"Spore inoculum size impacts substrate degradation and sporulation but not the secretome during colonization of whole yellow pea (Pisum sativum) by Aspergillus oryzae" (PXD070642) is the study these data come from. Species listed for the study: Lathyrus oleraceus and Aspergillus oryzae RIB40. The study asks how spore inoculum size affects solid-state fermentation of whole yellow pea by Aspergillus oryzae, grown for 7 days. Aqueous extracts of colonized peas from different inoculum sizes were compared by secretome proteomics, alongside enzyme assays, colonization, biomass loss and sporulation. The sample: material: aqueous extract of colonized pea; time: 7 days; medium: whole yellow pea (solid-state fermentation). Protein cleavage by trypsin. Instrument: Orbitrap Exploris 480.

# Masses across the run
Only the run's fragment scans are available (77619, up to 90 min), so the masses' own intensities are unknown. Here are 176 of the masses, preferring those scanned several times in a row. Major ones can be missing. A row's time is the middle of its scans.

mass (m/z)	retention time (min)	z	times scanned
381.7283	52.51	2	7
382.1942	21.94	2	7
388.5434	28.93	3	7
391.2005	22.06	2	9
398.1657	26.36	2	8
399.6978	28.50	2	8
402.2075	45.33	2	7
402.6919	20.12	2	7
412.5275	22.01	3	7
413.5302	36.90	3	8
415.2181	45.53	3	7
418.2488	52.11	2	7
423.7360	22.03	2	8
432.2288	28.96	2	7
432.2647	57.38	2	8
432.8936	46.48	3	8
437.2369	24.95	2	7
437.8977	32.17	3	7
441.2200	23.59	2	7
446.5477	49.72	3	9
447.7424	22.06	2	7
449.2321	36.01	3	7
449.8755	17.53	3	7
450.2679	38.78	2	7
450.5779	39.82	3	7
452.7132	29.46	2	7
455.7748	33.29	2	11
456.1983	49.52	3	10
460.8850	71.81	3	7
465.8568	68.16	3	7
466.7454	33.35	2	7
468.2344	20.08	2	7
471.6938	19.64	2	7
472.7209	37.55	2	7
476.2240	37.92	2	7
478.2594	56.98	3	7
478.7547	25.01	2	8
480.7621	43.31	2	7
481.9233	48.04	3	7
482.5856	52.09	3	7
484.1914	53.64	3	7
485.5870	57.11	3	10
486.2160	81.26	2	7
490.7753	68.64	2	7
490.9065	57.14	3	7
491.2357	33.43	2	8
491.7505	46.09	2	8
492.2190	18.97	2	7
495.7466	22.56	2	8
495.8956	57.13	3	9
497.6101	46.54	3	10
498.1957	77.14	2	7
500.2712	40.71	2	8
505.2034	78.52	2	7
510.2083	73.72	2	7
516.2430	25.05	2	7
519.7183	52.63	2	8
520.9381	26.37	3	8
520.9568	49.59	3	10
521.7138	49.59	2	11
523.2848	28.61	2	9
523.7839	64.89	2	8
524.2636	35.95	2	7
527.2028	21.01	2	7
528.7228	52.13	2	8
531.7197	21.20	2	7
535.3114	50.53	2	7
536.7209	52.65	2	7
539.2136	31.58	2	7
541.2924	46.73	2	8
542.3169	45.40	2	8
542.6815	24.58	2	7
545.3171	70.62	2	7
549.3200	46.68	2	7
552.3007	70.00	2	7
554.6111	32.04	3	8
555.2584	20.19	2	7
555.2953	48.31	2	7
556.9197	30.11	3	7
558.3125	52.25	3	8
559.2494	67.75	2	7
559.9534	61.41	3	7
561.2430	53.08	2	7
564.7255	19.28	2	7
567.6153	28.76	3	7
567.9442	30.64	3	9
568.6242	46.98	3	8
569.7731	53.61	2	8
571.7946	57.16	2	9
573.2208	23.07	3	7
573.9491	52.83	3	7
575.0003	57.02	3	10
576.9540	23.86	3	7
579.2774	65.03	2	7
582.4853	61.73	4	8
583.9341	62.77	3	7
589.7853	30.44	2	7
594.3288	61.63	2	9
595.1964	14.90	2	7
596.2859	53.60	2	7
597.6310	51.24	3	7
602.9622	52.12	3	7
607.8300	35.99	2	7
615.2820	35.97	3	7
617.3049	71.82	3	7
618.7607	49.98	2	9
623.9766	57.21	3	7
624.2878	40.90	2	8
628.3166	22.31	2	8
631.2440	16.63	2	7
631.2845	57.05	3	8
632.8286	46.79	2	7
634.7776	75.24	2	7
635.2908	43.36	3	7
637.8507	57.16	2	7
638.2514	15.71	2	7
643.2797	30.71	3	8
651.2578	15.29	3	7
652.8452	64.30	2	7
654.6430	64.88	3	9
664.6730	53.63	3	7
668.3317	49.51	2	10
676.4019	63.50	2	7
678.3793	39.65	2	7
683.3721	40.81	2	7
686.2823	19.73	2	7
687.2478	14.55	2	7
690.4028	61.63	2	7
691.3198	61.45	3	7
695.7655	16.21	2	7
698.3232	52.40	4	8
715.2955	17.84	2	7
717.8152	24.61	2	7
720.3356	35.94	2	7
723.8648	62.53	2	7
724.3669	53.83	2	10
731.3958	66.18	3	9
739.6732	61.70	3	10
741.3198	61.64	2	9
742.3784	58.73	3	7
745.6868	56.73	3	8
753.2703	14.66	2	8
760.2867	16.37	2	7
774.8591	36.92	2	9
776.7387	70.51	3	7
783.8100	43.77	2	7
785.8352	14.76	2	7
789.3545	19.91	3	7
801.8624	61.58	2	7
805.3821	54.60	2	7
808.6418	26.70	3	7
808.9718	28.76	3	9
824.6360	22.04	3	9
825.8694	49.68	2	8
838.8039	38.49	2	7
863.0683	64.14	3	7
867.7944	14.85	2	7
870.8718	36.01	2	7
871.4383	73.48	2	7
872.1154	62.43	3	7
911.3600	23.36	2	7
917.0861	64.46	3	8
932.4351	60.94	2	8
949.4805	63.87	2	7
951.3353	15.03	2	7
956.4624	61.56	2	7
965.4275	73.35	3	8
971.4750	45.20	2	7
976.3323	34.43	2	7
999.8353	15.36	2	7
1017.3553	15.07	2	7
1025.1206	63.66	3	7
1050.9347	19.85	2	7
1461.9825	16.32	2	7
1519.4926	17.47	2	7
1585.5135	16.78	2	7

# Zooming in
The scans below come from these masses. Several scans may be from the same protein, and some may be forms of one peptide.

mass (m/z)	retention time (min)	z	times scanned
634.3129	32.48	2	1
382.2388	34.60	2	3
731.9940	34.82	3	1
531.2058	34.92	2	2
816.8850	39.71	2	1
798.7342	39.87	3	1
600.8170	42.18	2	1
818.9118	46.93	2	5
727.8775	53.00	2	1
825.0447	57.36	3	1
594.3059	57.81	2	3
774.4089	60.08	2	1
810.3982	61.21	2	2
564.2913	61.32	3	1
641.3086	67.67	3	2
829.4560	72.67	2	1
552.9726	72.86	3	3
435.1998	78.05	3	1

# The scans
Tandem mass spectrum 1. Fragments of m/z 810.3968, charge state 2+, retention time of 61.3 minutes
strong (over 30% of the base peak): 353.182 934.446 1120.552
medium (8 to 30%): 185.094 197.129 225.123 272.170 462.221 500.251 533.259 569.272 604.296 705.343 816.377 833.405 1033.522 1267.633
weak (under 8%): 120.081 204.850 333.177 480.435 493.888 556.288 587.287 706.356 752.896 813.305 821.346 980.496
Marked peaks:
  333.177 y3 +GEK
  462.221 y4 +E
  533.259 y5 +A
  604.296 y6 +A
  705.343 y7 +T
  833.405 y8 +Q
  934.446 y9 +T
  1033.522 y10 +V
  1120.552 y11 +S
  1267.633 y12 +F
  225.123 b2 +[Gln->pyro-Glu]-QL
  353.182 b3 +Q
  500.251 b4 +F
  587.287 b5 +S
  816.377 y8-NH3
  569.272 b5-H2O
  197.129 a2
  120.081 immonium F
Shortlist: {"[Gln->pyro-Glu]-QLQFSVTQTAAEGEK": "very high"}
Source protein: DNA, SC010 (AO090010000181, Q2TXE2)

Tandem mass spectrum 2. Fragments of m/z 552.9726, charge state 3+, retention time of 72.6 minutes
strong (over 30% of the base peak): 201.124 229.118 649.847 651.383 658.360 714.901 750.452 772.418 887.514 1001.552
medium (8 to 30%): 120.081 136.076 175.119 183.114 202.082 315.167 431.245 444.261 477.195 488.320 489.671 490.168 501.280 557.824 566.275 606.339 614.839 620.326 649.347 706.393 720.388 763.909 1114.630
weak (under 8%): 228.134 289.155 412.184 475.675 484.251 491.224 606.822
Marked peaks:
  175.119 y1 +R
  488.320 y4 +SLL
  651.383 y5 +Y
  750.452 y6 +V
  887.514 y7 +H
  444.261 y7^2+
  1001.552 y8 +N
  501.280 y8^2+
  1114.630 y9 +L
  557.824 y9^2+
  614.839 y10^2+ +N
  658.360 y11^2+ +S
  714.901 y12^2+ +I
  772.418 y13^2+ +D
  229.118 b2 +LD
  606.339 y10-NH3^2+
  649.347 y11-H2O^2+
  649.847 y11-NH3^2+
  706.393 y12-NH3^2+
  763.909 y13-NH3^2+
  201.124 a2
  202.082 internal-SN
  228.134 internal-NL
  315.167 internal-ISN
  136.076 immonium Y
Shortlist: {"LDISNLNHVYSLLR": "very high"}
Source protein: DNA, SC010 (AO090010000181, Q2TXE2)

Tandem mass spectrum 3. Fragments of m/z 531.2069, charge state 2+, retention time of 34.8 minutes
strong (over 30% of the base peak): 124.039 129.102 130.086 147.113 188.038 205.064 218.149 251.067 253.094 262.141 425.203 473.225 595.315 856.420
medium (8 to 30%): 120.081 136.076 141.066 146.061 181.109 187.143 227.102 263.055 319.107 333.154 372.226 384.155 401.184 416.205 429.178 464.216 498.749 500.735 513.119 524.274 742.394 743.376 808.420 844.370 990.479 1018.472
Marked peaks: no ion series assigned
Shortlist: unidentified

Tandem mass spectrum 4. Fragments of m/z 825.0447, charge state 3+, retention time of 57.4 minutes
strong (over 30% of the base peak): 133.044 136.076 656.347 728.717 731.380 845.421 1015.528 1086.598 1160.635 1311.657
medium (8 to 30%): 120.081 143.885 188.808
Marked peaks:
  731.380 y7
  845.421 y8 +N
  1015.528 y10 +GL
  656.347 y13^2+ +PQA
  120.081 immonium F
  133.044 immonium C(cam)
  136.076 immonium Y
Shortlist: {"QFYEDATFC[Carbamidomethyl]PQAGLNGQGNSIR": "low"}
Source protein: Alpha-L-arabinofuranosidase B (abfB, Q2UIM2), if the peptide is right

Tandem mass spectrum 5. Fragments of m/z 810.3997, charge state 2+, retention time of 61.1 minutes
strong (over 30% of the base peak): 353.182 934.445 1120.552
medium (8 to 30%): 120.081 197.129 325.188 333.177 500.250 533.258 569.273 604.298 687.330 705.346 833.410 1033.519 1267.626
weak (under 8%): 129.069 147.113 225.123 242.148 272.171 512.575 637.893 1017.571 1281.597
The same precursor as scan 1 and at about the same time. The peaks in common include that scan's y5, y6, y7, y8, y9, y10, y11 and y12.
Marked peaks:
  147.113 y1 +K
  333.177 y3 +GE
  533.258 y5 +AE
  604.298 y6 +A
  705.346 y7 +T
  833.410 y8 +Q
  934.445 y9 +T
  1033.519 y10 +V
  1120.552 y11 +S
  1267.626 y12 +F
  225.123 b2 +[Gln->pyro-Glu]-QL
  353.182 b3 +Q
  500.250 b4 +F
  687.330 y7-H2O
  569.273 b5-H2O
  197.129 a2
  325.188 a3
  242.148 internal-LQ
  120.081 immonium F
Shortlist: {"[Gln->pyro-Glu]-QLQFSVTQTAAEGEK": "very high"}
Source protein: DNA, SC010 (AO090010000181, Q2TXE2)

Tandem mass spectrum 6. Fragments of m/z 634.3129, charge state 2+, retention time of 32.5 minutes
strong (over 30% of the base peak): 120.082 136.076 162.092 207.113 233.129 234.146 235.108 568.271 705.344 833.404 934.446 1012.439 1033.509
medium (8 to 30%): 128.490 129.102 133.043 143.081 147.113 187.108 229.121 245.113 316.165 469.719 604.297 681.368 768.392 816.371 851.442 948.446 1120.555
Against scan 1, the neutral mass is about 352.17 Da lighter. Shared peaks include that scan's y6, y7, y8, y9, y10 and y11.
Marked peaks:
  147.113 y1 +K
  604.297 y6
  705.344 y7 +T
  833.404 y8 +Q
  934.446 y9 +T
  1033.509 y10 +V
  1120.555 y11 +S
  235.108 b2 +FS
  129.102 y1-H2O
  816.371 y8-NH3
  316.165 b3-H2O
  207.113 a2
  143.081 internal-AA
  187.108 internal-SV
  120.082 immonium F
Shortlist: {"FSVTQTAAEGEK": "very high"}
Source protein: DNA, SC010 (AO090010000181, Q2TXE2)

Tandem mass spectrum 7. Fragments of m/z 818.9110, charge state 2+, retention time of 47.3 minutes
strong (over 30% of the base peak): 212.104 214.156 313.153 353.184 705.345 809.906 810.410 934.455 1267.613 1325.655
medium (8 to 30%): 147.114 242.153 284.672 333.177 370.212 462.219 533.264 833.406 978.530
Against scan 5, the neutral mass is about 17.02 Da heavier. The peaks in common include that scan's y1, y3, y5, y7, y8, y9 and y12. Shifted by that mass: that scan's b3 to 370.212.
Marked peaks:
  147.114 y1 +K
  333.177 y3 +GE
  462.219 y4 +E
  533.264 y5 +A
  705.345 y7 +TA
  833.406 y8 +Q
  934.455 y9 +T
  1267.613 y12 +FSV
  242.153 b2 +QL
  370.212 b3 +Q
  353.184 b3-NH3
  214.156 a2
  809.906 precursor-H2O^2+
  810.410 precursor-NH3^2+
Shortlist: {"QLQFSVTQTAAEGEK": "very high"}
Source protein: DNA, SC010 (AO090010000181, Q2TXE2)

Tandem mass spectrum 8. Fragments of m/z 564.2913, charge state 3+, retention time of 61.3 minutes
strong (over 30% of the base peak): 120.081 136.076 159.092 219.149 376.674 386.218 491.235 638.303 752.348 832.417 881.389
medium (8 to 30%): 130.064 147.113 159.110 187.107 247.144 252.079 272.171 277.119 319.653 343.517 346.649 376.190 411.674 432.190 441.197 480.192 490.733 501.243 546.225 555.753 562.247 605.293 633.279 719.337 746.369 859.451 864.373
Marked peaks:
  147.113 y1 +K
  605.293 y6
  719.337 y7 +N
  832.417 y8 +L
  562.247 b4
  633.279 b5 +A
  746.369 b6 +L
  859.451 b7 +L
  120.081 immonium F
  136.076 immonium Y
Shortlist: {"HYNFALLLNANDGTK": "very high"}
Source protein: Alpha-L-arabinofuranosidase B (abfB, Q2UIM2)

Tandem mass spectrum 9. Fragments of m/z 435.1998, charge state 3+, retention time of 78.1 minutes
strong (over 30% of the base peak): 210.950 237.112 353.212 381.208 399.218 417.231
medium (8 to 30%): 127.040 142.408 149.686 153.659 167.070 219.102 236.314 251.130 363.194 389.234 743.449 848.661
Marked peaks: no ion series assigned
Shortlist: no reliable match

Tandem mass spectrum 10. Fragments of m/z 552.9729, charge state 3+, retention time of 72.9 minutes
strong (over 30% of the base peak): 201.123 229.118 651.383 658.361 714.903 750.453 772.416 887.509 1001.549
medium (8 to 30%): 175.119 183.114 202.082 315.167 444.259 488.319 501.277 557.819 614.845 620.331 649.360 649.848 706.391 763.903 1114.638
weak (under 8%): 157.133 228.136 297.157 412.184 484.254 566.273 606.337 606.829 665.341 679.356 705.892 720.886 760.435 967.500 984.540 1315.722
The same precursor as scan 2 and at about the same time. Shared peaks include scan 2's y8, y8^2+, y9, y9^2+, y10^2+, y11^2+, y12^2+ and y13^2+.
Marked peaks:
  175.119 y1 +R
  488.319 y4 +SLL
  651.383 y5 +Y
  750.453 y6 +V
  887.509 y7 +H
  444.259 y7^2+
  1001.549 y8 +N
  501.277 y8^2+
  1114.638 y9 +L
  557.819 y9^2+
  614.845 y10^2+ +N
  1315.722 y11 +S
  658.361 y11^2+
  714.903 y12^2+ +I
  772.416 y13^2+ +D
  229.118 b2 +LD
  606.337 y10-NH3^2+
  649.360 y11-H2O^2+
  649.848 y11-NH3^2+
  705.892 y12-H2O^2+
  706.391 y12-NH3^2+
  763.903 y13-NH3^2+
  201.123 a2
  202.082 internal-SN
  228.136 internal-NL
  297.157 internal-ISN-H2O
  315.167 internal-ISN
Shortlist: {"LDISNLNHVYSLLR": "very high"}
Source protein: DNA, SC010 (AO090010000181, Q2TXE2)

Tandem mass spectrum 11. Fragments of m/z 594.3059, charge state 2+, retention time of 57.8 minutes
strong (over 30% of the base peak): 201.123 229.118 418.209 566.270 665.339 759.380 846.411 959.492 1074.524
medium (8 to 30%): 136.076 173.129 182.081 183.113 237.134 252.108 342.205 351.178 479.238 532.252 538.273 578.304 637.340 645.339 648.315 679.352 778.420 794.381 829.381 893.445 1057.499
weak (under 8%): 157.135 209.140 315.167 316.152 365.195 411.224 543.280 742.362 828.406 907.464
Relative to scan 2, this peptide measures about 469.30 Da lighter. Recurring here: scan 2's b2. Shifted by that mass: scan 2's y5 to 182.081 (y1 here), y7 to 418.209 (y3 here), y8 to 532.252 (y4 here), y9 to 645.339 (y5 here).
Marked peaks:
  182.081 y1 +Y
  418.209 y3 +HV
  532.252 y4 +N
  645.339 y5 +L
  759.380 y6 +N
  846.411 y7 +S
  959.492 y8 +I
  1074.524 y9 +D
  229.118 b2 +LD
  342.205 b3 +I
  543.280 b5 +SN
  907.464 b8 +LNH
  828.406 y7-H2O
  829.381 y7-NH3
  1057.499 y9-NH3
  411.224 b4-H2O
  201.123 a2
  209.140 internal-HV-CO
  237.134 internal-HV
  252.108 internal-NH
  315.167 internal-ISN
  316.152 internal-DIS
  351.178 internal-NHV
  365.195 internal-LNH
  479.238 internal-NLNH
  136.076 immonium Y
Shortlist: {"LDISNLNHVY": "very high"}
Source protein: DNA, SC010 (AO090010000181, Q2TXE2)

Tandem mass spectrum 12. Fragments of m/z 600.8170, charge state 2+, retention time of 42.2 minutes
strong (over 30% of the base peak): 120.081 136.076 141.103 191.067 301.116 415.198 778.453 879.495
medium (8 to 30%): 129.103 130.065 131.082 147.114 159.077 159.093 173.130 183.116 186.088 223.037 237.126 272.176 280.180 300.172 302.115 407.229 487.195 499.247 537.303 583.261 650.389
Marked peaks:
  147.114 y1 +K
  537.303 y4 +YQV
  650.389 y5 +L
  778.453 y7 +GA
  879.495 y8 +T
  159.077 b2 +SA
  129.103 y1-H2O
  131.082 a2
  136.076 immonium Y
Shortlist: {"SAYTGALYQVK": "very high"}
Source protein: Alpha-L-arabinofuranosidase B (abfB, Q2UIM2)

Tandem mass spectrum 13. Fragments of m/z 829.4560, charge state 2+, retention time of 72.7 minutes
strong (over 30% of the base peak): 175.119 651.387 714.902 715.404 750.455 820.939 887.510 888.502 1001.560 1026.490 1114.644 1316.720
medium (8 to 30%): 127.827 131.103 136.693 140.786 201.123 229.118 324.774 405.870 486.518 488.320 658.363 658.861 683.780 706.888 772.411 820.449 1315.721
Marked peaks:
  175.119 y1 +R
  488.320 y4 +SLL
  651.387 y5 +Y
  750.455 y6 +V
  887.510 y7 +H
  1001.560 y8 +N
  1114.644 y9 +L
  1315.721 y11 +SN
  658.363 y11^2+
  714.902 y12^2+ +I
  772.411 y13^2+ +D
  229.118 b2 +LD
  201.123 a2
  820.449 precursor-NH3^2+
  658.861 y11^2+ isotope
  715.404 y12^2+ isotope
  1316.720 y11 isotope
Shortlist: {"LDISNLNHVYSLLR with an M+1 precursor": "very high"}
Source protein: DNA, SC010 (AO090010000181, Q2TXE2)

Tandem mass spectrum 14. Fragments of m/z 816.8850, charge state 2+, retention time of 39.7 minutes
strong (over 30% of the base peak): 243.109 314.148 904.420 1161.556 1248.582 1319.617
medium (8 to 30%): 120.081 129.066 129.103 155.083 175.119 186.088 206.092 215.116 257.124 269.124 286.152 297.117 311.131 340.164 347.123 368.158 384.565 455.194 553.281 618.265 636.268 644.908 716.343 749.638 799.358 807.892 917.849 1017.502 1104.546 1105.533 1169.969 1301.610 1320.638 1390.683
Marked peaks:
  175.119 y1 +R
  553.281 y5
  716.343 y6 +Y
  904.420 y8 +ST
  1017.502 y9 +L
  1104.546 y10 +S
  1161.556 y11 +G
  1248.582 y12 +S
  1319.617 y13 +A
  1390.683 y14 +A
  129.066 b2 +GA
  243.109 b3 +N
  314.148 b4 +A
  286.152 y3-NH3
  1301.610 y13-H2O
  297.117 b4-NH3
  368.158 b5-NH3
  455.194 b6-NH3
  799.358 b10-NH3
  215.116 a3
  807.892 precursor-H2O^2+
  186.088 internal-AN
  257.124 internal-ANA
Shortlist: {"GANAASGSLSTYYSGAR": "very high"}
Source protein: Alpha-L-arabinofuranosidase B (abfB, Q2UIM2)

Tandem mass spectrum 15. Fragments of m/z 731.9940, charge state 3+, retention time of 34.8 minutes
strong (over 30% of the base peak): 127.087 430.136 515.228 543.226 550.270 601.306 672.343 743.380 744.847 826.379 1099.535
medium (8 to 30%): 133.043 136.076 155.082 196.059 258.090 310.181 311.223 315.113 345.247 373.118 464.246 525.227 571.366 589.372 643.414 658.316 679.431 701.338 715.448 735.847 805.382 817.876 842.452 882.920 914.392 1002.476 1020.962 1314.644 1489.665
Marked peaks:
  464.246 y4
  601.306 y5 +H
  672.343 y6 +A
  743.380 y7 +A
  842.452 y8 +V
  1002.476 y9 +C[Carbamidomethyl]
  1099.535 y10 +P
  550.270 y10^2+
  701.338 y14^2+
  744.847 y15^2+ +S
  826.379 y16^2+ +Y
  882.920 y17^2+ +I
  155.082 b2 +GP
  315.113 b3 +C[Carbamidomethyl]
  430.136 b4 +D
  543.226 b5 +I
  735.847 y15-H2O^2+
  817.876 y16-NH3^2+
  127.087 a2
  515.228 a5
  258.090 internal-PC[Carbamidomethyl]
  373.118 internal-PC[Carbamidomethyl]D
  133.043 immonium C(cam)
  136.076 immonium Y
Shortlist: {"GPC[Carbamidomethyl]DIYSSGGTPC[Carbamidomethyl]VAAHSTTR": "very high"}
Source protein: Alpha-L-arabinofuranosidase B (abfB, Q2UIM2)

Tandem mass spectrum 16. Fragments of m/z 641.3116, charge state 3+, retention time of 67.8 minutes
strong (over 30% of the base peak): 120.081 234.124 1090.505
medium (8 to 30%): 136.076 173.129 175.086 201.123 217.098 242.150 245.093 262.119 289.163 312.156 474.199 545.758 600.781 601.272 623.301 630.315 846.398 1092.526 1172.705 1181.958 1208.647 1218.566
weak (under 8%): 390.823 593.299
Marked peaks:
  545.758 y10^2+
  242.150 b2 +IQ
  1090.505 b9
  630.315 b5-H2O
  474.199 internal-C[Carbamidomethyl]IAE
  120.081 immonium F
Shortlist: {"IQVFC[Carbamidomethyl]IAEEEADAEGLK": "low"}
Source protein: Protein ccc1 (KIW84_010448, A0A9D4YP00, Pisum sativum), if the peptide is right

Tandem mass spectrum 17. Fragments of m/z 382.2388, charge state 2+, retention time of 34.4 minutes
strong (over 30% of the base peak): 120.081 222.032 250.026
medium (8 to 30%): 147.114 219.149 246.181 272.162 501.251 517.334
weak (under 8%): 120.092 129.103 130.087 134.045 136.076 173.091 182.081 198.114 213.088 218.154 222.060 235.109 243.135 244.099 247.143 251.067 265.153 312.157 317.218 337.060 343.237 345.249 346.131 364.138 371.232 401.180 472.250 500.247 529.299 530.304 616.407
Marked peaks:
  147.114 y1 +K
  246.181 y2 +V
  345.249 y3 +V
  517.334 y5 +TA
  616.407 y6 +V
  247.143 b2 +FV
  129.103 y1-H2O
  130.087 y1-NH3
  219.149 a2
  272.162 internal-VTA
  120.081 immonium F
Shortlist: {"FVTAVVK": "moderate"}
Source protein: Alpha-L-arabinofuranosidase B (abfB, Q2UIM2), if the peptide is right

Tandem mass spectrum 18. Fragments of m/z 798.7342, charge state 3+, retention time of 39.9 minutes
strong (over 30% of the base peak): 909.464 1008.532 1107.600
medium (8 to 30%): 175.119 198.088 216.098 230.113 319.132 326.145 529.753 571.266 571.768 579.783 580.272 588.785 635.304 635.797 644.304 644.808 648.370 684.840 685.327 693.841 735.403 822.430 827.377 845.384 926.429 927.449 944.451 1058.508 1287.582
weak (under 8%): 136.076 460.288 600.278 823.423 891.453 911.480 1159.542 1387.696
Marked peaks:
  175.119 y1 +R
  460.288 y4 +TAL
  648.370 y6 +ST
  735.403 y7 +S
  822.430 y8 +S
  909.464 y9 +S
  1008.532 y10 +V
  1107.600 y11 +V
  600.278 b5
  845.384 b8 +GST
  944.451 b9 +V
  1058.508 b10 +N
  529.753 b10^2+
  1159.542 b11 +T
  580.272 b11^2+
  1287.582 b12 +Q
  644.304 b12^2+
  693.841 b13^2+ +V
  891.453 y9-H2O
  827.377 b8-H2O
  926.429 b9-H2O
  571.266 b11-H2O^2+
  571.768 b11-NH3^2+
  635.304 b12-H2O^2+
  635.797 b12-NH3^2+
  684.840 b13-H2O^2+
  685.327 b13-NH3^2+
  198.088 internal-NT-H2O
  216.098 internal-NT
  230.113 internal-TQ
  136.076 immonium Y
  644.808 b12^2+ isotope
Shortlist: {"YLAHDGSTVNTQVVSSSSTTALR": "very high"}
Source protein: Alpha-L-arabinofuranosidase B (abfB, Q2UIM2)

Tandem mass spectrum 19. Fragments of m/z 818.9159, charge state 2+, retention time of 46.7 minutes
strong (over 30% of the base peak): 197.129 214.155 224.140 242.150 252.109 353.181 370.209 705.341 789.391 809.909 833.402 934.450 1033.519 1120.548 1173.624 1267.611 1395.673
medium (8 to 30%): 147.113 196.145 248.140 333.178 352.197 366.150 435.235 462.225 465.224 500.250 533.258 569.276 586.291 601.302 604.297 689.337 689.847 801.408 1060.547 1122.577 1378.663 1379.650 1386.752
Same precursor as scan 7. Shared peaks include scan 7's y1, y3, y4, y5, y7, y8, y9 and y12.
Marked peaks:
  147.113 y1 +K
  333.178 y3 +GE
  462.225 y4 +E
  533.258 y5 +A
  705.341 y7 +TA
  833.402 y8 +Q
  934.450 y9 +T
  1120.548 y11 +SV
  1267.611 y12 +F
  1395.673 y13 +Q
  242.150 b2 +QL
  370.209 b3 +Q
  1033.519 b9
  1378.663 y13-NH3
  689.337 y13-H2O^2+
  224.140 b2-H2O
  352.197 b3-H2O
  500.250 b4-NH3
  586.291 b5-H2O
  214.155 a2
  809.909 precursor-H2O^2+
Shortlist: {"QLQFSVTQTAAEGEK": "very high"}
Source protein: DNA, SC010 (AO090010000181, Q2TXE2)

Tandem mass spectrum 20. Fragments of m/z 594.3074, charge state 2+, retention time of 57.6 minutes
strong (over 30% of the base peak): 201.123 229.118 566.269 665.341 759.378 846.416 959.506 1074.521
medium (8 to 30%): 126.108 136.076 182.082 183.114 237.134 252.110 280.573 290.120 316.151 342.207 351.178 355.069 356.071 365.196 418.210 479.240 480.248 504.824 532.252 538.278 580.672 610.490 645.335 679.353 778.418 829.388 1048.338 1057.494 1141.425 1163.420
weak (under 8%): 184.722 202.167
The same precursor as scan 11 and at about the same time. The peaks in common include scan 11's y1, y3, y4, y5, y6, y7, y8 and y9.
Marked peaks:
  182.082 y1 +Y
  418.210 y3 +HV
  532.252 y4 +N
  645.335 y5 +L
  759.378 y6 +N
  846.416 y7 +S
  959.506 y8 +I
  480.248 y8^2+
  1074.521 y9 +D
  229.118 b2 +LD
  342.207 b3 +I
  829.388 y7-NH3
  1057.494 y9-NH3
  201.123 a2
  237.134 internal-HV
  252.110 internal-NH
  316.151 internal-DIS
  351.178 internal-NHV
  365.196 internal-LNH
  479.240 internal-NLNH
  136.076 immonium Y
Shortlist: {"LDISNLNHVY": "very high"}
Source protein: DNA, SC010 (AO090010000181, Q2TXE2)

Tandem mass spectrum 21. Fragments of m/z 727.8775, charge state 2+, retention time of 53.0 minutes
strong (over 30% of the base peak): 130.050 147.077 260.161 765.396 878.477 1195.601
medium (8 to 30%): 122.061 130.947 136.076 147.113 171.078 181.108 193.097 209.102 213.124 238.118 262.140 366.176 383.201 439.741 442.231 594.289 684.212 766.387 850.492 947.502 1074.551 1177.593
Marked peaks: no ion series assigned
Shortlist: no reliable match

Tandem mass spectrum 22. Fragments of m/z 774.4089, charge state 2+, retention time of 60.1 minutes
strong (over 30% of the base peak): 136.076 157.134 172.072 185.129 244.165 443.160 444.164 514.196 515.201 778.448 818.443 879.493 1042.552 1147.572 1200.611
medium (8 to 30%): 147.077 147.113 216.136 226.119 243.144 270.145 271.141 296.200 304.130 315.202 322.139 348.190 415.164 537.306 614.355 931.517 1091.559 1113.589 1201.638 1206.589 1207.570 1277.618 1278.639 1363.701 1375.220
Against scan 12, the neutral mass is about 347.18 Da heavier. Shared peaks include that scan's y1, y4, y7 and y8.
Marked peaks:
  147.113 y1 +K
  537.306 y4 +YQV
  778.448 y7 +GAL
  879.493 y8 +T
  1042.552 y9 +Y
  1113.589 y10 +A
  1200.611 y11 +S
  1363.701 y12 +Y
  185.129 b2 +AL
  348.190 b3 +Y
  157.134 a2
  304.130 internal-YSA-H2O
  322.139 internal-YSA
  136.076 immonium Y
Shortlist: {"ALYSAYTGALYQVK": "very high"}
Source protein: Alpha-L-arabinofuranosidase B (abfB, Q2UIM2)

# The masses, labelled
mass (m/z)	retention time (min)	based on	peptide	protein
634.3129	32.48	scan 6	FSVTQTAAEGEK	DNA, SC010 (Q2TXE2)
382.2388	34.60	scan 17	FVTAVVK (uncertain)	abfB, if the peptide is right
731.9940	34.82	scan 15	GPC[Carbamidomethyl]DIYSSGGTPC[Carbamidomethyl]VAAHSTTR	abfB
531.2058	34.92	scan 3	unknown	-
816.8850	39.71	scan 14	GANAASGSLSTYYSGAR	abfB
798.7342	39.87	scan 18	YLAHDGSTVNTQVVSSSSTTALR	abfB
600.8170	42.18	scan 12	SAYTGALYQVK	abfB
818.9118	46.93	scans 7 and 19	QLQFSVTQTAAEGEK	DNA, SC010 (Q2TXE2)
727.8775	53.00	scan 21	unknown	-
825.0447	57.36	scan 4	QFYEDATFC[Carbamidomethyl]PQAGLNGQGNSIR (uncertain)	abfB, if the peptide is right
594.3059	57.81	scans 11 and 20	LDISNLNHVY	DNA, SC010 (Q2TXE2)
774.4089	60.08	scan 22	ALYSAYTGALYQVK	abfB
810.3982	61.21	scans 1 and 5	[Gln->pyro-Glu]-QLQFSVTQTAAEGEK	DNA, SC010 (Q2TXE2)
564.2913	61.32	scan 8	HYNFALLLNANDGTK	abfB
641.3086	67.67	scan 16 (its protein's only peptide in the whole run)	IQVFC[Carbamidomethyl]IAEEEADAEGLK (uncertain)	Protein ccc1 (A0A9D4YP00), if the peptide is right (rests on one peptide)
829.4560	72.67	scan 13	LDISNLNHVYSLLR with an M+1 precursor	DNA, SC010 (Q2TXE2)
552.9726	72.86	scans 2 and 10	LDISNLNHVYSLLR	DNA, SC010 (Q2TXE2)
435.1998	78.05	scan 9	unknown	-

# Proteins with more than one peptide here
- Scans 1, 2, 5, 6, 7, 10, 11, 13, 19 and 20: 4 peptides of DNA, SC010 (AO090010000181, Q2TXE2). These scans cover residues 204-218 and 223-236 of its 271 residues.
- Scans 8, 12, 14, 15, 18 and 22: 6 peptides of Alpha-L-arabinofuranosidase B (abfB, Q2UIM2). These scans cover residues 27-61, 267-283, 371-393 and 424-438 of its 506 residues. Scans 4 and 17 may belong here too.